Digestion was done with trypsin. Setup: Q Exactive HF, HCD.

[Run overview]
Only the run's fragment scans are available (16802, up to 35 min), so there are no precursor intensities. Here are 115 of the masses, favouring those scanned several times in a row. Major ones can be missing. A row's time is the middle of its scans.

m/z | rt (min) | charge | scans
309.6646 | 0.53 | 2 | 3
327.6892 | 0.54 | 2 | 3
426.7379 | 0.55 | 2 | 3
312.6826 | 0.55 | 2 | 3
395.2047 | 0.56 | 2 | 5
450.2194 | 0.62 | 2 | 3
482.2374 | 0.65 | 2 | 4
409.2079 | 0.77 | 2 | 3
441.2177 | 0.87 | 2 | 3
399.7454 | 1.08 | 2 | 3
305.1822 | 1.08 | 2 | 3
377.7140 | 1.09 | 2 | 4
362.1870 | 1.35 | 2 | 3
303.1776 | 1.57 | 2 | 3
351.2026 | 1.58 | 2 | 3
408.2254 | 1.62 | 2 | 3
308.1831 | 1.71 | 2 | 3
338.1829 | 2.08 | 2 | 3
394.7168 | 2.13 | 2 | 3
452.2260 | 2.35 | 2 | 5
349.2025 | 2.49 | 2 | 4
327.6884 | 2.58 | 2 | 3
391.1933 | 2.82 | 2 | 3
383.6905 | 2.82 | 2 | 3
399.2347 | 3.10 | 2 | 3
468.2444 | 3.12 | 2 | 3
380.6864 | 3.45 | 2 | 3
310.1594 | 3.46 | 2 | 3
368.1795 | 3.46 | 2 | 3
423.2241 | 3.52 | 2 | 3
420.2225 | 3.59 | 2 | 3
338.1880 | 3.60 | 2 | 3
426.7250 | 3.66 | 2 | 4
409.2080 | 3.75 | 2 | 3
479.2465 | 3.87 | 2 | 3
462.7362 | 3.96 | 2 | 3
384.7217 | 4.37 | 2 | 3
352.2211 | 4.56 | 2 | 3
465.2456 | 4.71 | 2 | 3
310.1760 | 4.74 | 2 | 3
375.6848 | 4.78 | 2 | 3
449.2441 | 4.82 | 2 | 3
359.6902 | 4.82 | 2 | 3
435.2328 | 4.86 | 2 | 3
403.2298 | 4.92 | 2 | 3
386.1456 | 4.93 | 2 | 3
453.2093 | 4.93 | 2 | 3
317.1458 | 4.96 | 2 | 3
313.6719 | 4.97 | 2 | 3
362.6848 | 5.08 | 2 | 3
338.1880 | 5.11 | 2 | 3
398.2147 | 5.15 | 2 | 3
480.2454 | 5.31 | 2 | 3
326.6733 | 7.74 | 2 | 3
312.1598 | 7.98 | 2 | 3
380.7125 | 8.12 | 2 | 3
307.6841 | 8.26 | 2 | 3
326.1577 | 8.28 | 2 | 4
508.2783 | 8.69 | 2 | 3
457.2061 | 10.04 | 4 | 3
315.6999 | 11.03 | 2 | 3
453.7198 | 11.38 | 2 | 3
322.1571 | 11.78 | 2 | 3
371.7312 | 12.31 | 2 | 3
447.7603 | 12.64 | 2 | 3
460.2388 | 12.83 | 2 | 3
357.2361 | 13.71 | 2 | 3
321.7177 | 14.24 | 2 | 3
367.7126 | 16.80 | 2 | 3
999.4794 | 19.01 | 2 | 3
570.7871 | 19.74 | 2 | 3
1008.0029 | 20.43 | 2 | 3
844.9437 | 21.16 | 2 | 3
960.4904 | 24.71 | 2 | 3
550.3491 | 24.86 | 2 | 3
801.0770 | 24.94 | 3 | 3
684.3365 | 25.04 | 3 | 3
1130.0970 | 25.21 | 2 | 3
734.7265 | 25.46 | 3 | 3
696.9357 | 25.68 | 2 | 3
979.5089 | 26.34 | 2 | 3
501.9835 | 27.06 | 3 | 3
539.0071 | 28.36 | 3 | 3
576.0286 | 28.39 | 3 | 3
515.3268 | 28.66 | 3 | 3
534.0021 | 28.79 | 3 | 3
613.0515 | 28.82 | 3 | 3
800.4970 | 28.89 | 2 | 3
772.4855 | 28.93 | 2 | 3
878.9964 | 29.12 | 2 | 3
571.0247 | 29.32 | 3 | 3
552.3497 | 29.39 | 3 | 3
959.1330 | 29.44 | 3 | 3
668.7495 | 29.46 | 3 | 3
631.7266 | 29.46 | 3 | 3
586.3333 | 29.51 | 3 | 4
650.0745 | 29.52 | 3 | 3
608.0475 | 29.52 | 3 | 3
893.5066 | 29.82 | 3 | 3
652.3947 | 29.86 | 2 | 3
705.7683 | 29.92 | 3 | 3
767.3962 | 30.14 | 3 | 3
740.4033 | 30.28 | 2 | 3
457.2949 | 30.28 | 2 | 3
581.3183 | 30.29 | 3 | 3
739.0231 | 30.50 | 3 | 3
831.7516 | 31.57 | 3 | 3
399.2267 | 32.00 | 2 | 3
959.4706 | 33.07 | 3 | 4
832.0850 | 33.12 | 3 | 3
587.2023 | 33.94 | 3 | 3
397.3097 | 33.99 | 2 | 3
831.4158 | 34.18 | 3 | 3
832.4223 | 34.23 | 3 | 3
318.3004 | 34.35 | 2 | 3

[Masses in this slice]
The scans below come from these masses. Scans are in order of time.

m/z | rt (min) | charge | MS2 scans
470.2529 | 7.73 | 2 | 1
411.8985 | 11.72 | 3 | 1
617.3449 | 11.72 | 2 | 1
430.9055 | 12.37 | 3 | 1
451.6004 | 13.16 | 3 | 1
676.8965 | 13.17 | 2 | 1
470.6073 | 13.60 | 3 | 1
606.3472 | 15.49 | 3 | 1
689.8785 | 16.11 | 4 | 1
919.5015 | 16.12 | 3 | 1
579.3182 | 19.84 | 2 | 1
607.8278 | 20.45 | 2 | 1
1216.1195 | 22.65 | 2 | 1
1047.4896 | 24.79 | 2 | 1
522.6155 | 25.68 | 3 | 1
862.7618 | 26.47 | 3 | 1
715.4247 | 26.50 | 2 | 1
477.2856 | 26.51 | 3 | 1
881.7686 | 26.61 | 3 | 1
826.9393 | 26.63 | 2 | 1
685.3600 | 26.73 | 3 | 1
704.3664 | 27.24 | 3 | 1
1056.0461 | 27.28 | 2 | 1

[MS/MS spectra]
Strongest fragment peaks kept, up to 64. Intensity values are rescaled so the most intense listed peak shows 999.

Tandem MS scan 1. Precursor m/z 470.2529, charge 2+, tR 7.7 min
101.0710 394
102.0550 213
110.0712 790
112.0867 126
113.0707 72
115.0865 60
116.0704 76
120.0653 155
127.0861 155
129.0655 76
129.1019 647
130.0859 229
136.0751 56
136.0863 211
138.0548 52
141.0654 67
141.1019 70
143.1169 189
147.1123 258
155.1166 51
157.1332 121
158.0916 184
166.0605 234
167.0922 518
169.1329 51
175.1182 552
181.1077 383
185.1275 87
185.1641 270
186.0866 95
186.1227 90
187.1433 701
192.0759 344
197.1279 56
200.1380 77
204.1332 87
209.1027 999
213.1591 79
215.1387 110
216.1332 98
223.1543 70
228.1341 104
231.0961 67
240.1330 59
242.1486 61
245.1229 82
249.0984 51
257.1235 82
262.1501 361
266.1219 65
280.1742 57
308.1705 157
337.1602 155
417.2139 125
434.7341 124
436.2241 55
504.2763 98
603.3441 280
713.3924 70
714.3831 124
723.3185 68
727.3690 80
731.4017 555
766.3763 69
Peak identities:
175.12 y1 +R
262.15 y2 +S
504.28 y4 +LE
603.34 y5 +V
731.40 y6 +Q
434.73 y7^2+ +H
209.10 b2 +AH
337.16 b3 +Q
436.22 b4 +V
158.09 y1-17
245.12 y2-17
713.39 y6-18
181.11 a2
101.07 immonium Q
102.06 immonium E
110.07 immonium H
112.09 immonium R-17
Peptide matches:
* AHQVLESR (prob. 0.99)

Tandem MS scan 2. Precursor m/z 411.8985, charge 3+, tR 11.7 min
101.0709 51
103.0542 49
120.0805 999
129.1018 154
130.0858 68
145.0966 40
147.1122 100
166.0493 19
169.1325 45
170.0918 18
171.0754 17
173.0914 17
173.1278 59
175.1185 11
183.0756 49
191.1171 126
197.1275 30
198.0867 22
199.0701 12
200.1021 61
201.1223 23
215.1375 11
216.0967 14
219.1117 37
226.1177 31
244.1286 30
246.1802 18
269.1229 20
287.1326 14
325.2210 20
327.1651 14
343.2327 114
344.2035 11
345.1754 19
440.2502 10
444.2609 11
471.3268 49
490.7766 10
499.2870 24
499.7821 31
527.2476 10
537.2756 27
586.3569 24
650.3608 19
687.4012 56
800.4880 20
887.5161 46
Peak identities:
147.11 y1 +K
246.18 y2 +V
343.23 y3 +P
471.33 y4 +K
586.36 y5 +D
687.40 y6 +T
344.20 y6^2+
800.49 y7 +L
887.52 y8 +S
444.26 y8^2+
219.11 b2 +FA
129.10 y1-18
130.09 y1-17
325.22 y3-18
499.29 y9-18^2+
499.78 y9-17^2+
191.12 a2
169.13 internal PV-28
173.13 internal SL-28
197.13 internal PV
198.09 internal QS-18
200.10 internal AQ
201.12 internal SL
215.14 internal LT
216.10 internal QS
244.13 internal DK
269.12 internal AQS-18
287.13 internal AQS
327.17 internal TDK-18
345.18 internal TDK
440.25 internal DKPV
101.07 immonium Q
120.08 immonium F
Peptide matches:
* FAQSLTDKPVK (prob. 0.99)

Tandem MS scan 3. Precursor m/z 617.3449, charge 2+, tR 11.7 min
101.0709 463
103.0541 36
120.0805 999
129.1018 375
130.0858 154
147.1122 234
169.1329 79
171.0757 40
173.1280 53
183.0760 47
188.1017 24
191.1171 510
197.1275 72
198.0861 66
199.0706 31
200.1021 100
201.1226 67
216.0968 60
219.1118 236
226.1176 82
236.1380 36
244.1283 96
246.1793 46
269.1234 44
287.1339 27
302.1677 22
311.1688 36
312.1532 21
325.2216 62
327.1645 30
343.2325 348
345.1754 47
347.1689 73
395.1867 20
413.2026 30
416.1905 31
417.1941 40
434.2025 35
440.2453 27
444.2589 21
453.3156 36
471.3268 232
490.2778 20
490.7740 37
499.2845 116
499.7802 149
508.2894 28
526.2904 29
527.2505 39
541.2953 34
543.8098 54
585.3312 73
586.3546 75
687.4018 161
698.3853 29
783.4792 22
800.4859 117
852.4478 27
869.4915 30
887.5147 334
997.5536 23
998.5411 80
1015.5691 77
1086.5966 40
The same neutral mass as scan 2, in a different charge state and at about the same time. Recurring here: that scan's y2, y3, y4, y5, y6, y7, y8 and y8^2+.
Peak identities:
147.11 y1 +K
246.18 y2 +V
343.23 y3 +P
471.33 y4 +K
586.35 y5 +D
687.40 y6 +T
800.49 y7 +L
887.51 y8 +S
444.26 y8^2+
1015.57 y9 +Q
508.29 y9^2+
1086.60 y10 +A
543.81 y10^2+
219.11 b2 +FA
347.17 b3 +Q
434.20 b4 +S
129.10 y1-18
130.09 y1-17
325.22 y3-18
453.32 y4-18
997.55 y9-18
998.54 y9-17
499.28 y9-18^2+
499.78 y9-17^2+
416.19 b4-18
191.12 a2
169.13 internal PV-28
173.13 internal SL-28
188.10 internal QS-28
197.13 internal PV
198.09 internal QS-18
200.10 internal AQ
201.12 internal SL
216.10 internal QS
244.13 internal DK
269.12 internal AQS-18
287.13 internal AQS
302.17 internal SLT
327.16 internal TDK-18
345.18 internal TDK
417.19 internal SLTD
440.25 internal DKPV
101.07 immonium Q
120.08 immonium F
Peptide matches:
* FAQSLTDKPVK (prob. 0.99)

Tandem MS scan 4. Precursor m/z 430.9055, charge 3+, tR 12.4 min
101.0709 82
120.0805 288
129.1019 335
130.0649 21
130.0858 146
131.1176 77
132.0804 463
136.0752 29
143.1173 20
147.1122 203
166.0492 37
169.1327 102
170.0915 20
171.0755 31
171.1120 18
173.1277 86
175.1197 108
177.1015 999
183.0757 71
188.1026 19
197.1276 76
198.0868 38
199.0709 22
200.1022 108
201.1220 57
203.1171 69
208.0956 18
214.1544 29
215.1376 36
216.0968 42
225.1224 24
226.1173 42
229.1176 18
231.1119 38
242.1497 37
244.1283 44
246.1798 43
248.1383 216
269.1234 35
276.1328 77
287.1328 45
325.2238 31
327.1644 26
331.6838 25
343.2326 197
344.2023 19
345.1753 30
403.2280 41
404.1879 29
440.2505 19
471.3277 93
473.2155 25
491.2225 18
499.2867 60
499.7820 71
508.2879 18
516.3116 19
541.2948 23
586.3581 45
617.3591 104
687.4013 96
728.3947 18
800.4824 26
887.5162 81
Compared with scan 3, the neutral mass is about 57.02 Da heavier. Shared peaks include scan 3's y2, y3, y4, y5, y6, y7, y8 and y9^2+. Shifted by that mass: that scan's b2 to 276.13, b3 to 404.19, b4 to 491.22.
Peak identities:
147.11 y1 +K
246.18 y2 +V
343.23 y3 +P
471.33 y4 +K
586.36 y5 +D
687.40 y6 +T
344.20 y6^2+
800.48 y7 +L
887.52 y8 +S
508.29 y9^2+ +Q
276.13 b2 +[Carbamidomethyl]-FA
404.19 b3 +Q
491.22 b4 +S
129.10 y1-18
130.09 y1-17
325.22 y3-18
499.29 y9-18^2+
499.78 y9-17^2+
473.22 b4-18
177.10 a1
248.14 a2
169.13 internal PV-28
173.13 internal SL-28
188.10 internal QS-28
197.13 internal PV
198.09 internal QS-18
200.10 internal AQ
201.12 internal SL
215.14 internal LT
216.10 internal QS
244.13 internal DK
269.12 internal AQS-18
287.13 internal AQS
327.16 internal TDK-18
345.18 internal TDK
440.25 internal DKPV
101.07 immonium Q
120.08 immonium F
Peptide matches:
* [Carbamidomethyl]-FAQSLTDKPVK (prob. 0.70)

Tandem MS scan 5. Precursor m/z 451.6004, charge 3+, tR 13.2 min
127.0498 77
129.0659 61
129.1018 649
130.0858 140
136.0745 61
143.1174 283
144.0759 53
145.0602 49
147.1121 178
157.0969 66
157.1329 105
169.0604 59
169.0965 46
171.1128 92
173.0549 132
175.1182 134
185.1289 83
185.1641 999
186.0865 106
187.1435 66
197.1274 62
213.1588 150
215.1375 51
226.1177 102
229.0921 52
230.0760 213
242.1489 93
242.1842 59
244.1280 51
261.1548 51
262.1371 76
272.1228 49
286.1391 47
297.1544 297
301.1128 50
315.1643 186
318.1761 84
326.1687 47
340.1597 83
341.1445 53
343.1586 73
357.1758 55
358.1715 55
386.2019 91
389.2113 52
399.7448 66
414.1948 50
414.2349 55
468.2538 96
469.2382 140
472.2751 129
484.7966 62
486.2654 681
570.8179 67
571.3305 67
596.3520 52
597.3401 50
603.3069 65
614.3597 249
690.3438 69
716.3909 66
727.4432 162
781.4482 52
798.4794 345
Peak identities:
147.11 y1 +K
261.15 y2 +N
318.18 y3 +G
389.21 y4 +A
486.27 y5 +P
614.36 y6 +K
727.44 y7 +I
798.48 y8 +A
399.74 y8^2+
484.80 y10^2+ +GI
570.82 y12^2+ +GD
213.16 b2 +IV
129.10 y1-18
130.09 y1-17
244.13 y2-17
469.24 y5-17
781.45 y8-17
185.16 a2
242.18 a3
129.07 internal AG
143.12 internal GI-28
145.06 internal GD-28
157.10 internal VG
157.13 internal IA-28
169.10 internal PA
171.11 internal GI
173.05 internal GD
185.13 internal IA
226.12 internal PAG
230.08 internal GDG
242.15 internal GIA
272.12 internal VGD
286.14 internal DGI
340.16 internal PAGN
343.16 internal GDGI
357.18 internal DGIA
Peptide matches:
* IVGDGIAIKPAGNK (prob. 0.99)

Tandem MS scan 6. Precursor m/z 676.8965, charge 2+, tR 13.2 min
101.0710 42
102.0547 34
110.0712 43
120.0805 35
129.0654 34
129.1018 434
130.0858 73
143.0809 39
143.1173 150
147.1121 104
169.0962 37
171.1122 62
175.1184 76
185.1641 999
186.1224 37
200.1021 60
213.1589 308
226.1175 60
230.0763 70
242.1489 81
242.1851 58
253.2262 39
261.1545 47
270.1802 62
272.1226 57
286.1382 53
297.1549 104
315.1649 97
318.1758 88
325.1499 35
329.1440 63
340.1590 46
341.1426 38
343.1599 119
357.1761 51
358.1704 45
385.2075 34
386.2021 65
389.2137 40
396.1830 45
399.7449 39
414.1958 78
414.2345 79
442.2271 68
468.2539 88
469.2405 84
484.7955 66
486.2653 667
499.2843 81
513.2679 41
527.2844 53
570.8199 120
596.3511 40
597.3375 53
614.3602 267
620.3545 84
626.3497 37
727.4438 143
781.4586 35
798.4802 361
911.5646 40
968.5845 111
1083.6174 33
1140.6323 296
Same neutral mass as scan 5, at another charge and at about the same time. Recurring here: that scan's y4, y5, y6, y7, y8, y8^2+, y10^2+ and y12^2+.
Peak identities:
147.11 y1 +K
261.15 y2 +N
318.18 y3 +G
389.21 y4 +A
486.27 y5 +P
614.36 y6 +K
727.44 y7 +I
798.48 y8 +A
399.74 y8^2+
911.56 y9 +I
968.58 y10 +G
484.80 y10^2+
1083.62 y11 +D
1140.63 y12 +G
570.82 y12^2+
620.35 y13^2+ +V
213.16 b2 +IV
270.18 b3 +G
385.21 b4 +D
442.23 b5 +G
626.35 b7 +IA
129.10 y1-18
130.09 y1-17
469.24 y5-17
597.34 y6-17
781.46 y8-17
185.16 a2
242.19 a3
414.23 a5
101.07 internal AG-28
129.07 internal AG
143.12 internal GI-28
169.10 internal PA
171.11 internal GI
226.12 internal PAG
230.08 internal GDG
242.15 internal GIA
272.12 internal VGD
286.14 internal DGI
329.14 internal VGDG
340.16 internal PAGN
343.16 internal GDGI
357.18 internal DGIA
Peptide matches:
* IVGDGIAIKPAGNK (prob. 0.99)

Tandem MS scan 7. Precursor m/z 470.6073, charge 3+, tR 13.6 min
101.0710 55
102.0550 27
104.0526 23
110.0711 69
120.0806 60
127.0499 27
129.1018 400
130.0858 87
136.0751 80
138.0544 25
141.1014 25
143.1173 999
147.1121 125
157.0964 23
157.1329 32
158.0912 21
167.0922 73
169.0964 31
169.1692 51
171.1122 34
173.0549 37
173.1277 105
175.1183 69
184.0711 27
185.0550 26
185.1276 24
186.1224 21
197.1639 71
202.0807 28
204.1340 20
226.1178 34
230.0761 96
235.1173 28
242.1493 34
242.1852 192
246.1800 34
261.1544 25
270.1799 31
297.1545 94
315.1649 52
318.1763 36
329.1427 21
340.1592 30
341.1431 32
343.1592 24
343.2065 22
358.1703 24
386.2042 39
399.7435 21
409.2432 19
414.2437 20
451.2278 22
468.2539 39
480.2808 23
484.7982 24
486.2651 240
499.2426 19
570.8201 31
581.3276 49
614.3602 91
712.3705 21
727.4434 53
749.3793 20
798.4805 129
Against scan 5, the neutral mass is about 57.02 Da heavier. Shared peaks include scan 5's y3, y5, y6, y7, y8, y8^2+, y10^2+ and y12^2+. Shifted by that mass: scan 5's b2 to 270.18.
Peak identities:
147.11 y1 +K
261.15 y2 +N
318.18 y3 +G
486.27 y5 +PA
614.36 y6 +K
727.44 y7 +I
798.48 y8 +A
399.74 y8^2+
484.80 y10^2+ +GI
570.82 y12^2+ +GD
171.11 b1 +[Carbamidomethyl]-I
270.18 b2 +V
129.10 y1-18
130.09 y1-17
143.12 a1
242.19 a2
141.10 internal PA-28
157.10 internal VG
157.13 internal IA-28
169.10 internal PA
173.05 internal GD
185.13 internal IA
226.12 internal PAG
230.08 internal GDG
242.15 internal GIA
329.14 internal VGDG
340.16 internal PAGN
343.16 internal GDGI
Peptide matches:
* [Carbamidomethyl]-IVGDGIAIKPAGNK (prob. 0.90)

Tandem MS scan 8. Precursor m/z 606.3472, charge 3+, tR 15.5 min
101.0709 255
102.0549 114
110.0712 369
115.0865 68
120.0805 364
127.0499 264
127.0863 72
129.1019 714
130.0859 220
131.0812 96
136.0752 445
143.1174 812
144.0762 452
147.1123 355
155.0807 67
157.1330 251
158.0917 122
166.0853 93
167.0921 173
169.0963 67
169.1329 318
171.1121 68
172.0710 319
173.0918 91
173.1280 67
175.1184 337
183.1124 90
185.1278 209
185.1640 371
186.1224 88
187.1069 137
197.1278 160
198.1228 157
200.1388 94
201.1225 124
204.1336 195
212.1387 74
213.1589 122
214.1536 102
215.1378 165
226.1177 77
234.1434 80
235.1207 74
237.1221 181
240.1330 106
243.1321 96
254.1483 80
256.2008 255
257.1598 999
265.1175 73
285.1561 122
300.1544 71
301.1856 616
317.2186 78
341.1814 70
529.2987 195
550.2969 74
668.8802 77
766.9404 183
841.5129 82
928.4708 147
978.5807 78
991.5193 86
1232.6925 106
Peak identities: -
Peptide matches: no confident match

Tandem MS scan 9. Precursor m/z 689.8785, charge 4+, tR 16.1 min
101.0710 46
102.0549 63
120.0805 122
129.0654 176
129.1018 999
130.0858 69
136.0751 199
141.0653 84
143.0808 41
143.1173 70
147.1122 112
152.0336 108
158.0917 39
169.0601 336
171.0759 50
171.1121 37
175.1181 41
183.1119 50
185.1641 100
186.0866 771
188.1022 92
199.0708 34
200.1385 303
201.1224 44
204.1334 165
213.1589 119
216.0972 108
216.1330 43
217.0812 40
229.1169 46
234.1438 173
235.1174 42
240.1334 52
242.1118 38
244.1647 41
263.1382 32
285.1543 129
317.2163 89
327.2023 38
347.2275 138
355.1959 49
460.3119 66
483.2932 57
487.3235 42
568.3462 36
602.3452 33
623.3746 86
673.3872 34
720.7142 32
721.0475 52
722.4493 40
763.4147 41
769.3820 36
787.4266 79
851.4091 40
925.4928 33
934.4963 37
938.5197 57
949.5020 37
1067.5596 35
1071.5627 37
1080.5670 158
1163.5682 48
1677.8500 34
Peak identities:
147.11 y1 +K
234.14 y2 +S
347.23 y3 +L
460.31 y4 +I
623.37 y5 +Y
722.45 y6 +V
938.52 y8 +SE
1067.56 y9 +E
1677.85 y14
1080.57 y19^2+
720.71 y19^3+
763.41 y20^3+ +K
186.09 b2 +GQ
285.15 b3 +V
129.10 y1-18
130.09 y1-17
216.13 y2-18
1071.56 y19-18^2+
169.06 b2-17
158.09 a2
183.11 internal SI-18
185.16 internal VL-28
199.07 internal ES-18
200.14 internal AK
201.12 internal SI
213.16 internal VL
217.08 internal ES
229.12 internal EV
235.12 internal PH
242.11 internal PGS
263.14 internal VY
355.20 internal PGSI
483.29 internal PGSIK
101.07 immonium Q
102.05 immonium E
120.08 immonium F
136.08 immonium Y
721.05 y19^3+ isotope
Peptide matches:
* GQVLAKPGSIKPHTQFESEVYILSK (prob. 0.99)

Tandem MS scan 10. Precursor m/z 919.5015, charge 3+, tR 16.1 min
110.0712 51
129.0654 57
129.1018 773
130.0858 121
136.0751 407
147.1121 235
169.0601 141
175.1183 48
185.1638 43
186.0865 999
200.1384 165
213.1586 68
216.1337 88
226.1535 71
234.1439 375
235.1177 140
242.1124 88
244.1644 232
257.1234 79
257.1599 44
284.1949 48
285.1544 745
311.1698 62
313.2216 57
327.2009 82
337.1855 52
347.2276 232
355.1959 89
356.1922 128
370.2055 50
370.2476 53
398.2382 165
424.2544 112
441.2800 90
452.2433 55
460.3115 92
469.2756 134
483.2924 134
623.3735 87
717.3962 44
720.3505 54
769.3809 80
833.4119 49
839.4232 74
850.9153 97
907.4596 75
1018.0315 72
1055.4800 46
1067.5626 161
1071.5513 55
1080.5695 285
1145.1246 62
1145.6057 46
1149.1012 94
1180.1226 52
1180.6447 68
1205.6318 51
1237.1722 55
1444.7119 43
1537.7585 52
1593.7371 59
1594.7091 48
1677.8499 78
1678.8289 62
Same neutral mass as scan 9, at another charge and at about the same time. Recurring here: scan 9's y1, y2, y3, y4, y5, y9, y14 and y19^2+.
Peak identities:
147.11 y1 +K
234.14 y2 +S
347.23 y3 +L
460.31 y4 +I
623.37 y5 +Y
1067.56 y9
1677.85 y14
839.42 y14^2+
1080.57 y19^2+
1180.12 y21^2+ +AK
186.09 b2 +GQ
285.15 b3 +V
398.24 b4 +L
469.28 b5 +A
1018.03 b19^2+
1149.10 b21^2+ +VY
1205.63 b22^2+ +I
129.10 y1-18
130.09 y1-17
216.13 y2-18
1071.55 y19-18^2+
169.06 b2-17
257.16 a3
441.28 a5
185.16 internal VL-28
200.14 internal AK
213.16 internal VL
226.15 internal KP
235.12 internal PH
242.11 internal PGS
284.19 internal VLA
313.22 internal LAK
355.20 internal PGSI
370.21 internal KPGS
483.29 internal PGSIK
110.07 immonium H
136.08 immonium Y
Peptide matches:
* GQVLAKPGSIKPHTQFESEVYILSK (prob. 0.99)

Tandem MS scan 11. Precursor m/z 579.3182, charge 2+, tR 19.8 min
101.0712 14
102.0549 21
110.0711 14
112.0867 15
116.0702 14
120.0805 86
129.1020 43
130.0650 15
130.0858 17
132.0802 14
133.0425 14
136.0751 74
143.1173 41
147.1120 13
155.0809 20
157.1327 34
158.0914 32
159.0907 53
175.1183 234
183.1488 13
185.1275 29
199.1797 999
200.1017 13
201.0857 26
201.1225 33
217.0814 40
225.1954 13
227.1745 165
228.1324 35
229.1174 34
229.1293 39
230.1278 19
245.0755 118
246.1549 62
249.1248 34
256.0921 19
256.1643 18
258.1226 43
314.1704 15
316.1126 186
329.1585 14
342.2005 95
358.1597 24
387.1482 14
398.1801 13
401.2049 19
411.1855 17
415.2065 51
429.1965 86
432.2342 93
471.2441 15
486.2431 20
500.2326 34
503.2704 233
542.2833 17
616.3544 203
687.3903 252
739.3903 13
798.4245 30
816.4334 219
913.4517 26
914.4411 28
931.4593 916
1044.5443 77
Peak identities:
175.12 y1 +R
246.15 y2 +A
432.23 y3 +W
503.27 y4 +A
616.35 y5 +I
687.39 y6 +A
816.43 y7 +E
931.46 y8 +D
1044.54 y9 +I
227.17 b2 +LI
342.20 b3 +D
471.24 b4 +E
542.28 b5 +A
158.09 y1-17
229.13 y2-17
415.21 y3-17
486.24 y4-17
798.42 y7-18
913.45 y8-18
914.44 y8-17
199.18 a2
157.13 internal AI-28
185.13 internal AI
201.09 internal EA
201.12 internal ID-28
217.08 internal DE-28
229.12 internal ID
230.13 internal AW-28
245.08 internal DE
256.16 internal AIA
258.12 internal AW
314.17 internal EAI
316.11 internal DEA
329.16 internal AWA
358.16 internal IDE
429.20 internal IDEA
102.05 immonium E
112.09 immonium R-17
159.09 immonium W
Peptide matches:
* LIDEAIAWAR (prob. 0.99)

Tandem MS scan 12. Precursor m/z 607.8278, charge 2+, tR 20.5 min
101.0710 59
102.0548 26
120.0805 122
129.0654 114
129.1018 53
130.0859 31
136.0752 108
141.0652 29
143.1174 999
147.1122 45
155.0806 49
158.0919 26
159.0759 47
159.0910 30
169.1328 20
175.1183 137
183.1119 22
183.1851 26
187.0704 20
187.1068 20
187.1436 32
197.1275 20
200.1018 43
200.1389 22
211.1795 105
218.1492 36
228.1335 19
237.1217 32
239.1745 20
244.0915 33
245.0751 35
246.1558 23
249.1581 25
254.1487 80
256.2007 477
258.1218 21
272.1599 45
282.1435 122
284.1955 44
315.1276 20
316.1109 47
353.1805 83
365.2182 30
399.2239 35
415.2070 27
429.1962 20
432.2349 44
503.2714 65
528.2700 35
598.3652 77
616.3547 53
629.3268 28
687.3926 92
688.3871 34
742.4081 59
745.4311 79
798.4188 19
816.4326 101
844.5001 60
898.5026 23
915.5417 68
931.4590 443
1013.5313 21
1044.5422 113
Relative to scan 11, this peptide measures about 57.02 Da heavier. Recurring here: that scan's y2, y3, y4, y5, y6, y7, y8 and y9. Shifted by that mass: that scan's b2 to 284.20, b3 to 399.22, b4 to 528.27.
Peak identities:
175.12 y1 +R
246.16 y2 +A
432.23 y3 +W
503.27 y4 +A
616.35 y5 +I
687.39 y6 +A
816.43 y7 +E
931.46 y8 +D
1044.54 y9 +I
284.20 b2 +[Carbamidomethyl]-LI
399.22 b3 +D
528.27 b4 +E
158.09 y1-17
415.21 y3-17
798.42 y7-18
143.12 a1
256.20 a2
245.08 internal DE
258.12 internal AW
316.11 internal DEA
429.20 internal IDEA
102.05 immonium E
159.09 immonium W
Peptide matches:
* [Carbamidomethyl]-LIDEAIAWAR (prob. 0.85)

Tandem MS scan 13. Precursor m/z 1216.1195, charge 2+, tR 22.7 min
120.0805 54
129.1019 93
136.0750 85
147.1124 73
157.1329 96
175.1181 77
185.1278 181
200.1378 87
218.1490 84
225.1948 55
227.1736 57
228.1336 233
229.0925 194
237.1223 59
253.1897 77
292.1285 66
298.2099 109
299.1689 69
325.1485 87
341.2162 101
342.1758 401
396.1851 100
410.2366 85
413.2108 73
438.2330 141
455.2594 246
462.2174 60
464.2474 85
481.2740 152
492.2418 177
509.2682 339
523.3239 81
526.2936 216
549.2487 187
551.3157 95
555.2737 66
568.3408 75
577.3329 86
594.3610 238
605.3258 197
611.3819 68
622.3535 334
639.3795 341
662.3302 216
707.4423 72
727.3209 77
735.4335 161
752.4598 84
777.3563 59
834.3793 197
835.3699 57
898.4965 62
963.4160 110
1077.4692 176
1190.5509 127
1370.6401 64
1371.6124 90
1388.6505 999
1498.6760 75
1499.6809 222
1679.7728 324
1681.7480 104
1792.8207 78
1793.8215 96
Peak identities:
147.11 y1 +K
218.15 y2 +A
462.22 y4 +DE
549.25 y5 +S
662.33 y6 +L
777.36 y7 +D
834.38 y8 +G
963.42 y9 +E
1077.47 y10 +N
1190.55 y11 +L
1388.65 y13 +PT
1679.77 y15 +YQ
185.13 b2 +AL
298.21 b3 +L
526.29 b5 +NN
639.38 b6 +L
752.46 b7 +I
129.10 y1-18
200.14 y2-18
1370.64 y13-18
1371.61 y13-17
1498.68 y14-18
1499.68 y14-17
509.27 b5-17
622.35 b6-17
735.43 b7-17
898.50 b8-17
157.13 a2
611.38 a6
227.17 internal LL
228.13 internal LN
229.09 internal NN
292.13 internal YQ
341.22 internal LLN
342.18 internal LNN
455.26 internal LLNN
555.27 internal PTLNE
136.08 immonium Y
Peptide matches:
* ALLNNLIYQPTLNEGDLSDEAK (prob. 0.99)

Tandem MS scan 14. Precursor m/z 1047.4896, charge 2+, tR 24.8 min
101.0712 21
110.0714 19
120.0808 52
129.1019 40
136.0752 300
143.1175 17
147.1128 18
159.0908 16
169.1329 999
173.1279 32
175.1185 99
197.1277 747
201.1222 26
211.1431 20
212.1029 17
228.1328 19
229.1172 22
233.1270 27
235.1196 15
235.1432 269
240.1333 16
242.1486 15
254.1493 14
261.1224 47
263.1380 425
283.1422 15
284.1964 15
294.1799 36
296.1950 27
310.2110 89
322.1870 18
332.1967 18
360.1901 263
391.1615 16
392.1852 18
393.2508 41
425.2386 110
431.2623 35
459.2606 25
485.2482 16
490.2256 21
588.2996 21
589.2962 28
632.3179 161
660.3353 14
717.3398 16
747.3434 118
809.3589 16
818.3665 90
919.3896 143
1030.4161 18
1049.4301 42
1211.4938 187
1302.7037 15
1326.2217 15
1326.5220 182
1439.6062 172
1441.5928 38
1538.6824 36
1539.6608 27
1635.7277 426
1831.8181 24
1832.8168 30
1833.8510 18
Peak identities:
175.12 y1 +R
322.19 y2 +F
485.25 y3 +Y
632.32 y4 +F
747.34 y5 +D
919.39 y7 +GD
1211.49 y9 +YE
1326.52 y10 +D
1439.61 y11 +I
1538.68 y12 +V
1635.73 y13 +P
818.37 y13^2+
263.14 b2 +VY
360.19 b3 +P
459.26 b4 +V
1030.42 y8-18
809.36 y13-18^2+
235.14 a2
332.20 a3
431.26 a4
169.13 internal PV-28
197.13 internal PV
201.12 internal ID-28
229.12 internal ID
233.13 internal YP-28
261.12 internal YP
294.18 internal PVP
296.20 internal VPV
310.21 internal PVI
393.25 internal PVPV
425.24 internal PVID
588.30 internal PVIDY
717.34 internal PVIDYE
120.08 immonium F
136.08 immonium Y
Peptide matches:
* VYPVPVIDYEGDDFYFR (prob. 0.99)

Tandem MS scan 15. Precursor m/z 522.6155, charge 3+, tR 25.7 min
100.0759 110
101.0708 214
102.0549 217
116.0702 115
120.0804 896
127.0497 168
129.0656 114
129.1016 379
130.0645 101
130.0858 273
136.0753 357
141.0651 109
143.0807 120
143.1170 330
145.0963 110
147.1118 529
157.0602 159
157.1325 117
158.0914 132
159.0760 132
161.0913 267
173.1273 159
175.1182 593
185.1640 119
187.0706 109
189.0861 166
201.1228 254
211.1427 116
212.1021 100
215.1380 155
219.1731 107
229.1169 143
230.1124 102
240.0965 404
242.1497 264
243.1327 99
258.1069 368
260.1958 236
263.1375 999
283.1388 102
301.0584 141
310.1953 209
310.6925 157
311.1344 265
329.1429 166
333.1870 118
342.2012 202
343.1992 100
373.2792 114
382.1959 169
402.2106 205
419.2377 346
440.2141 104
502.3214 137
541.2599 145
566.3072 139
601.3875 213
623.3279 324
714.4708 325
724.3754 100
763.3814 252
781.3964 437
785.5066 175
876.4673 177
Peak identities:
175.12 y1 +R
419.24 y3 +PF
566.31 y4 +F
623.33 y5 +G
724.38 y6 +T
781.40 y7 +G
189.09 b2 +TS
158.09 y1-17
402.21 y3-17
763.38 y7-18
382.20 y7-18^2+
876.47 y8-18
541.26 b6-18
161.09 a2
240.10 internal EGA-18
242.15 internal GAL
258.11 internal EGA
102.05 immonium E
120.08 immonium F
Peptide matches:
* TSLEGALLGTGFPFR (prob. 0.99)

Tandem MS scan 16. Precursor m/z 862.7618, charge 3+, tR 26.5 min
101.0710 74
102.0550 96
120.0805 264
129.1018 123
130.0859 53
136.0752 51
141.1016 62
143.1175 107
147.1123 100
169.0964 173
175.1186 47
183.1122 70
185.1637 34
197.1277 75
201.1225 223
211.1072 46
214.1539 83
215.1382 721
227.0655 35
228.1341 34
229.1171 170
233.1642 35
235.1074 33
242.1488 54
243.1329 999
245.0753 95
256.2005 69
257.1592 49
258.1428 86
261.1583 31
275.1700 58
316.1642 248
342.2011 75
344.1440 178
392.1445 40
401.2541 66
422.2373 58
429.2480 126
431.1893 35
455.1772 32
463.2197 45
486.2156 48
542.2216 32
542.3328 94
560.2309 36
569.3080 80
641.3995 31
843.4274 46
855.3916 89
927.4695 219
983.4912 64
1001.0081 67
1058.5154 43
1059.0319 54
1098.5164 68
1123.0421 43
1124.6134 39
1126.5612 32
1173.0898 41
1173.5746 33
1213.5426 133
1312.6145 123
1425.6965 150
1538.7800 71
Peak identities:
147.11 y1 +K
275.17 y2 +Q
422.24 y3 +F
569.31 y4 +F
855.39 y7 +GND
983.49 y8 +K
1098.52 y9 +D
1213.54 y10 +D
1312.61 y11 +V
1425.70 y12 +L
1538.78 y13 +I
843.43 y14^2+ +F
927.47 y16^2+ +PA
1001.01 y17^2+ +F
1058.52 y18^2+ +D
1123.04 y19^2+ +E
243.13 b2 +IE
342.20 b3 +V
129.10 y1-18
130.09 y1-17
257.16 y2-18
258.14 y2-17
215.14 a2
141.10 internal PA-28
169.10 internal PA
201.12 internal EV-28
211.11 internal EV-18
227.07 internal ED-18
229.12 internal EV
233.16 internal FI-28
245.08 internal ED
261.16 internal FI
316.16 internal FPA
344.14 internal VED
392.14 internal EDF
429.25 internal PAFI
431.19 internal DFPA
542.33 internal PAFIL
641.40 internal PAFILV
101.07 immonium Q
102.06 immonium E
120.08 immonium F
Peptide matches:
* IEVEDFPAFILVDDKGNDFFQK (prob. 0.99)

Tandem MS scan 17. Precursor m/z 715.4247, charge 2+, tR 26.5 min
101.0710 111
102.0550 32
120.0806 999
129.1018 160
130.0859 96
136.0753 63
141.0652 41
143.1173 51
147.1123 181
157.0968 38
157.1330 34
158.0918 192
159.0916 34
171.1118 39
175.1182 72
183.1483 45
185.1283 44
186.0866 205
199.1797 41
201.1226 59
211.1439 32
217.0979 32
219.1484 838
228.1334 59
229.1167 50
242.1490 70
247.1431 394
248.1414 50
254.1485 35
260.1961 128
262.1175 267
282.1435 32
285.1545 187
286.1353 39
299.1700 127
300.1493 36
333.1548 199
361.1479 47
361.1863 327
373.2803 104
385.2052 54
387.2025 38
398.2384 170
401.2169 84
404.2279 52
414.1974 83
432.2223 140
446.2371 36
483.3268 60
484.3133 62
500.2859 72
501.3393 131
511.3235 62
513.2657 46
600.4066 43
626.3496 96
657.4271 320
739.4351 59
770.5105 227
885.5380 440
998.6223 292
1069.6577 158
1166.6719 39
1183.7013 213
Peak identities:
147.11 y1 +K
260.20 y2 +L
373.28 y3 +L
501.34 y4 +Q
600.41 y5 +V
657.43 y6 +G
770.51 y7 +I
885.54 y8 +D
998.62 y9 +L
1069.66 y10 +A
1183.70 y11 +N
247.14 b2 +VF
361.19 b3 +N
432.22 b4 +A
129.10 y1-18
130.09 y1-17
483.33 y4-18
484.31 y4-17
1166.67 y11-17
219.15 a2
404.23 a4
143.12 internal IG-28
157.10 internal GV
157.13 internal AL-28
158.09 internal NA-28
171.11 internal IG
185.13 internal AL
186.09 internal NA
201.12 internal LD-28
228.13 internal VQ
229.12 internal LD
242.15 internal QL
262.12 internal FN
285.15 internal GVQ
299.17 internal NAL
333.15 internal FNA
385.21 internal DIGV
398.24 internal IGVQ
414.20 internal NALD
446.24 internal FNAL
101.07 immonium Q
120.08 immonium F
Peptide matches:
* VFNALDIGVQLLK (prob. 0.99)

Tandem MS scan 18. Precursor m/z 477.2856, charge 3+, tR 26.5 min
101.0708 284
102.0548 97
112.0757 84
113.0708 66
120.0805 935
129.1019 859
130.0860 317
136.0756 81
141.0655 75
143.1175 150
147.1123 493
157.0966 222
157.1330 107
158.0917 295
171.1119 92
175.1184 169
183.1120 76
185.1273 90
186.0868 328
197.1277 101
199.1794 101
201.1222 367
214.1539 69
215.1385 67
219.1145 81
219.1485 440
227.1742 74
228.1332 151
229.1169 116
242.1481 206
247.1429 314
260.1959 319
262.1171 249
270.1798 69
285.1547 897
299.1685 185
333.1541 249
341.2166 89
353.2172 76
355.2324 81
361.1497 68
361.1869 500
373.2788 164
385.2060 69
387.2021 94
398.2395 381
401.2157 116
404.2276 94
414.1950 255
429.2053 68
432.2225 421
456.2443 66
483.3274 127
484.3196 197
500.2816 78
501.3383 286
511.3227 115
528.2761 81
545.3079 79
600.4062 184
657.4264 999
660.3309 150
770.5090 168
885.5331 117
The same neutral mass as scan 17, in a different charge state and at about the same time. Shared peaks include scan 17's y1, y2, y3, y4, y5, y6, y7 and y8.
Peak identities:
147.11 y1 +K
260.20 y2 +L
373.28 y3 +L
501.34 y4 +Q
600.41 y5 +V
657.43 y6 +G
770.51 y7 +I
885.53 y8 +D
247.14 b2 +VF
361.19 b3 +N
432.22 b4 +A
545.31 b5 +L
660.33 b6 +D
129.10 y1-18
130.09 y1-17
483.33 y4-18
528.28 b5-17
219.15 a2
404.23 a4
143.12 internal IG-28
157.10 internal GV
157.13 internal AL-28
158.09 internal NA-28
171.11 internal IG
185.13 internal AL
186.09 internal NA
199.18 internal LL-28
201.12 internal LD-28
214.15 internal QL-28
227.17 internal LL
228.13 internal VQ
229.12 internal LD
242.15 internal QL
262.12 internal FN
270.18 internal IGV
285.15 internal GVQ
299.17 internal NAL
333.15 internal FNA
341.22 internal VQL
355.23 internal QLL
385.21 internal DIGV
398.24 internal IGVQ
414.20 internal NALD
101.07 immonium Q
120.08 immonium F
Peptide matches:
* VFNALDIGVQLLK (prob. 0.99)

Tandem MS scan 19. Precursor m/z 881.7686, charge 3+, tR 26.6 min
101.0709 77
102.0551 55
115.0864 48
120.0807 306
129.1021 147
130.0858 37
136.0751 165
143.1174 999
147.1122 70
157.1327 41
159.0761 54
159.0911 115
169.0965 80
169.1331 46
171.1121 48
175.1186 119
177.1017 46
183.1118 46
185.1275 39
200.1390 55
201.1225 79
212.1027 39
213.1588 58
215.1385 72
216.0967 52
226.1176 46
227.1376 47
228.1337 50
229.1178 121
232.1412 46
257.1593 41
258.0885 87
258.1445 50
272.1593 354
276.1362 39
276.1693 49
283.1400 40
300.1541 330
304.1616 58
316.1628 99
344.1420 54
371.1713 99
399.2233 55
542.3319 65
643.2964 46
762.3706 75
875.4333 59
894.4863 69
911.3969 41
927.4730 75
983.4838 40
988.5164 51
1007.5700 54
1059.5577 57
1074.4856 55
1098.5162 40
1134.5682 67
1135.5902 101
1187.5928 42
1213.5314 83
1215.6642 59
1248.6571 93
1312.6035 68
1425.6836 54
Compared with scan 16, this peptide measures about 57.02 Da heavier. The peaks in common include scan 16's y1, y8, y9, y10, y11, y12 and y16^2+. Moved by the same mass: that scan's b2 to 300.15, b3 to 399.22.
Peak identities:
147.11 y1 +K
983.48 y8
1098.52 y9 +D
1213.53 y10 +D
1312.60 y11 +V
1425.68 y12 +L
927.47 y16^2+
171.11 b1 +[Carbamidomethyl]-I
300.15 b2 +E
399.22 b3 +V
643.30 b5 +ED
129.10 y1-18
130.09 y1-17
257.16 y2-18
258.14 y2-17
143.12 a1
272.16 a2
169.10 internal PA
201.12 internal EV-28
213.16 internal LV
229.12 internal EV
316.16 internal FPA
344.14 internal VED
542.33 internal PAFIL
101.07 immonium Q
102.06 immonium E
120.08 immonium F
Peptide matches:
* [Carbamidomethyl]-IEVEDFPAFILVDDKGNDFFQK (prob. 0.85)

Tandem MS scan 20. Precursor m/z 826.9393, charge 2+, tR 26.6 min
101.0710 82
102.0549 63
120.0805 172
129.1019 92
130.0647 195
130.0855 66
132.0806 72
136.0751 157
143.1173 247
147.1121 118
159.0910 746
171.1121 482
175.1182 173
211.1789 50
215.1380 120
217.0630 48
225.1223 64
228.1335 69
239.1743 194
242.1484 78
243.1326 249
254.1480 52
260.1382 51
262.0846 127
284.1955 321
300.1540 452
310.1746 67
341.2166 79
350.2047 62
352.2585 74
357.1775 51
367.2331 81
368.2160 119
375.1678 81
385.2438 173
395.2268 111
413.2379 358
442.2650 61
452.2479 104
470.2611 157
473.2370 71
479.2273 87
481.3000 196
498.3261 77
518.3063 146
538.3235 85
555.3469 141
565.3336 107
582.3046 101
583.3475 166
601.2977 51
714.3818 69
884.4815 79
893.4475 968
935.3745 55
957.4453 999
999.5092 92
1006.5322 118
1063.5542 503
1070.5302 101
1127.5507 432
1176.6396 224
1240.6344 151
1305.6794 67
Peak identities:
175.12 y1 +R
582.30 y4 +MLY
957.45 y7 +PYD
479.23 y7^2+
1070.53 y8 +L
1127.55 y9 +G
1240.63 y10 +L
171.11 b2 +IG
284.20 b3 +L
413.24 b4 +E
583.35 b6 +LG
395.23 b4-18
565.33 b6-18
143.12 a2
385.24 a4
555.35 a6
300.15 internal GLE
102.05 immonium E
136.08 immonium Y
Peptide matches:
* IGLELGLPYDMLYR (prob. 0.55)
* IGLELGLPYDM[Oxidation]LFR (prob. 0.30)
Likely co-fragmented peptide: M[Oxidation]NIDTDTQWATWDGILQYYK, charge 3, m/z 826.71; its peaks: y1 147.11, b2 262.08, y2 310.17, b3 375.17, y3 473.24, y4 601.30, y5 714.38, y7 884.48, b8 935.37, y8 999.51

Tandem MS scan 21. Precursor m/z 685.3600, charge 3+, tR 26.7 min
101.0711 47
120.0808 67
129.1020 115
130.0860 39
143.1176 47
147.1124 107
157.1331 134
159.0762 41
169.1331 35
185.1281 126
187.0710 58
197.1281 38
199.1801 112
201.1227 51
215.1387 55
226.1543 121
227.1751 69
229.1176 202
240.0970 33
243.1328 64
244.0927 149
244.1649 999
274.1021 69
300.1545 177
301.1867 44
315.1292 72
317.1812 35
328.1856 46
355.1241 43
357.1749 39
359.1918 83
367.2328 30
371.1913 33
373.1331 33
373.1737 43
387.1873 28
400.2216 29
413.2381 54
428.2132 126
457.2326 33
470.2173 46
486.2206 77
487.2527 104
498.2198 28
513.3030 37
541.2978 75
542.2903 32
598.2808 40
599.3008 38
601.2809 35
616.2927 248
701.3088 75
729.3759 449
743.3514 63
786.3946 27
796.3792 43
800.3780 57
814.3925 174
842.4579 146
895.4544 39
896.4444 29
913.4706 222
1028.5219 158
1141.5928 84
Peak identities:
147.11 y1 +K
244.16 y2 +P
359.19 y3 +D
487.25 y4 +Q
616.29 y5 +E
729.38 y6 +L
842.46 y7 +I
1028.52 y9 +DA
185.13 b2 +IA
300.15 b3 +D
428.21 b4 +Q
541.30 b5 +I
743.35 b7 +SD
814.39 b8 +A
129.10 y1-18
130.09 y1-17
226.15 y2-18
598.28 y5-18
796.38 b8-18
895.45 b9-18
157.13 a2
400.22 a4
513.30 a5
786.39 a8
159.08 internal AD-28
187.07 internal AD
199.18 internal IL-28
201.12 internal IS
215.14 internal LE-28
227.18 internal IL
229.12 internal LD
243.13 internal LE
244.09 internal DQ
274.10 internal SDA
315.13 internal ADQ
328.19 internal VLD
355.12 internal EQD-18
357.17 internal DQI
371.19 internal LEQ
373.13 internal EQD
373.17 internal SDAV
387.19 internal ISDA
413.24 internal LDAI
486.22 internal LEQD
101.07 immonium Q
Peptide matches:
* IADQISDAVLDAILEQDPK (prob. 0.99)

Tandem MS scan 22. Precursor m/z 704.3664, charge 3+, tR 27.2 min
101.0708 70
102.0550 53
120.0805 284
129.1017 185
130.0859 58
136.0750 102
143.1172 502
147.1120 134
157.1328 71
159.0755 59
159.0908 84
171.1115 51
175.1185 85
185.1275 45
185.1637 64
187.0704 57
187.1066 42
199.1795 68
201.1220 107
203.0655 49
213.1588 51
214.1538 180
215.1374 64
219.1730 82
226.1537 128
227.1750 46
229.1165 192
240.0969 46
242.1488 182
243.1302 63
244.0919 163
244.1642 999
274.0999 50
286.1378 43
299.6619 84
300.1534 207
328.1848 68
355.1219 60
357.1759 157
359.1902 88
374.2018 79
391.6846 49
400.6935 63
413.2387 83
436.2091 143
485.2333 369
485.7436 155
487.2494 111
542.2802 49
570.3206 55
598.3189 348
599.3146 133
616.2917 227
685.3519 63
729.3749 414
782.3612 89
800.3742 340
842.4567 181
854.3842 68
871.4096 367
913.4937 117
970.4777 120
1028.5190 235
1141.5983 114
Compared with scan 21, this peptide measures about 57.02 Da heavier. Shared peaks include that scan's y1, y2, y3, y4, y5, y6, y7 and y9. Moved by the same mass: that scan's b2 to 242.15, b3 to 357.18, b4 to 485.23, b5 to 598.32, b7 to 800.37.
Peak identities:
147.11 y1 +K
244.16 y2 +P
359.19 y3 +D
487.25 y4 +Q
616.29 y5 +E
729.37 y6 +L
842.46 y7 +I
913.49 y8 +A
1028.52 y9 +D
1141.60 y10 +L
171.11 b1 +[Carbamidomethyl]-I
242.15 b2 +A
357.18 b3 +D
485.23 b4 +Q
598.32 b5 +I
685.35 b6 +S
800.37 b7 +D
871.41 b8 +A
970.48 b9 +V
129.10 y1-18
130.09 y1-17
226.15 y2-18
782.36 b7-18
854.38 b8-17
143.12 a1
214.15 a2
570.32 a5
157.13 internal AI-28
159.08 internal AD-28
185.13 internal AI
185.16 internal VL-28
187.07 internal AD
199.18 internal IL-28
201.12 internal IS
203.07 internal SD
213.16 internal VL
215.14 internal LE-28
227.18 internal IL
229.12 internal LD
243.13 internal LE
244.09 internal DQ
274.10 internal SDA
286.14 internal DAV
300.15 internal LDA
328.18 internal VLD
413.24 internal LDAI
101.07 immonium Q
102.06 immonium E
Peptide matches:
* [Carbamidomethyl]-IADQISDAVLDAILEQDPK (prob. 0.85)

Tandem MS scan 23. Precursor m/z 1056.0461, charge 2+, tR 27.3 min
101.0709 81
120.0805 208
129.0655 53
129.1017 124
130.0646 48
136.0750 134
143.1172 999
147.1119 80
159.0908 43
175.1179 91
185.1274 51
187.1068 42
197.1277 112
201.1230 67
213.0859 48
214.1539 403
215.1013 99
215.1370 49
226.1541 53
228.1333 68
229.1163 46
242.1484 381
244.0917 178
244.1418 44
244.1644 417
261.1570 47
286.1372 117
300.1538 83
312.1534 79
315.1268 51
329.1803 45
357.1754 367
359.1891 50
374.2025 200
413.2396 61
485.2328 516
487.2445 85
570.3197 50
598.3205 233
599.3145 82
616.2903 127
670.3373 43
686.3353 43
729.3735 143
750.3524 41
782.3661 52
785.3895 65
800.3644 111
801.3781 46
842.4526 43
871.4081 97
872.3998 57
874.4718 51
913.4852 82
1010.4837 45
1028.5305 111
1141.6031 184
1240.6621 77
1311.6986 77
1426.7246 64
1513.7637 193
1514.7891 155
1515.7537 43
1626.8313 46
Same neutral mass as scan 22, in a different charge state and at about the same time. Recurring here: scan 22's y3, y4, y5, y6, y7, y8, y9 and y10.
Peak identities:
147.11 y1 +K
244.16 y2 +P
359.19 y3 +D
487.24 y4 +Q
616.29 y5 +E
729.37 y6 +L
842.45 y7 +I
913.49 y8 +A
1028.53 y9 +D
1141.60 y10 +L
1240.66 y11 +V
1311.70 y12 +A
1426.72 y13 +D
1513.76 y14 +S
1626.83 y15 +I
242.15 b2 +[Carbamidomethyl]-IA
357.18 b3 +D
485.23 b4 +Q
598.32 b5 +I
800.36 b7 +SD
871.41 b8 +A
129.10 y1-18
226.15 y2-18
782.37 b7-18
143.12 a1
214.15 a2
329.18 a3
570.32 a5
185.13 internal AI
201.12 internal IS
213.09 internal DP
229.12 internal LD
244.09 internal DQ
286.14 internal DAV
300.15 internal LDA
315.13 internal ADQ
413.24 internal LDAI
101.07 immonium Q
Peptide matches:
* [Carbamidomethyl]-IADQISDAVLDAILEQDPK (prob. 0.75)

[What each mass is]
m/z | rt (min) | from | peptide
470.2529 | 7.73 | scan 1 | AHQVLESR
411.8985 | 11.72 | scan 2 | FAQSLTDKPVK
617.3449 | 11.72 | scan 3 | FAQSLTDKPVK
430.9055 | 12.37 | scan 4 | [Carbamidomethyl]-FAQSLTDKPVK (uncertain)
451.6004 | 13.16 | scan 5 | IVGDGIAIKPAGNK
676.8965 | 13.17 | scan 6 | IVGDGIAIKPAGNK
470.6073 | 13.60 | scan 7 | [Carbamidomethyl]-IVGDGIAIKPAGNK
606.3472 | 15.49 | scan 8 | no label
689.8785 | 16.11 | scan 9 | GQVLAKPGSIKPHTQFESEVYILSK
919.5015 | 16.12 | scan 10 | GQVLAKPGSIKPHTQFESEVYILSK
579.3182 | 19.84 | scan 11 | LIDEAIAWAR
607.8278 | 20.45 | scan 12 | [Carbamidomethyl]-LIDEAIAWAR
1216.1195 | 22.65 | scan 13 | ALLNNLIYQPTLNEGDLSDEAK
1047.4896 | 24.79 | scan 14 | VYPVPVIDYEGDDFYFR
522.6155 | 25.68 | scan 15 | TSLEGALLGTGFPFR
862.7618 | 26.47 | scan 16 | IEVEDFPAFILVDDKGNDFFQK
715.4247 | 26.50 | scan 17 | VFNALDIGVQLLK
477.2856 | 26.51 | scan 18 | VFNALDIGVQLLK
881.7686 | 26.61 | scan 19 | [Carbamidomethyl]-IEVEDFPAFILVDDKGNDFFQK
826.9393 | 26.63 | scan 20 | IGLELGLPYDMLYR (uncertain)
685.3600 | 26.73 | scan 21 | IADQISDAVLDAILEQDPK
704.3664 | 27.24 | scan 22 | [Carbamidomethyl]-IADQISDAVLDAILEQDPK
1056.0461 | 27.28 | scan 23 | [Carbamidomethyl]-IADQISDAVLDAILEQDPK (uncertain)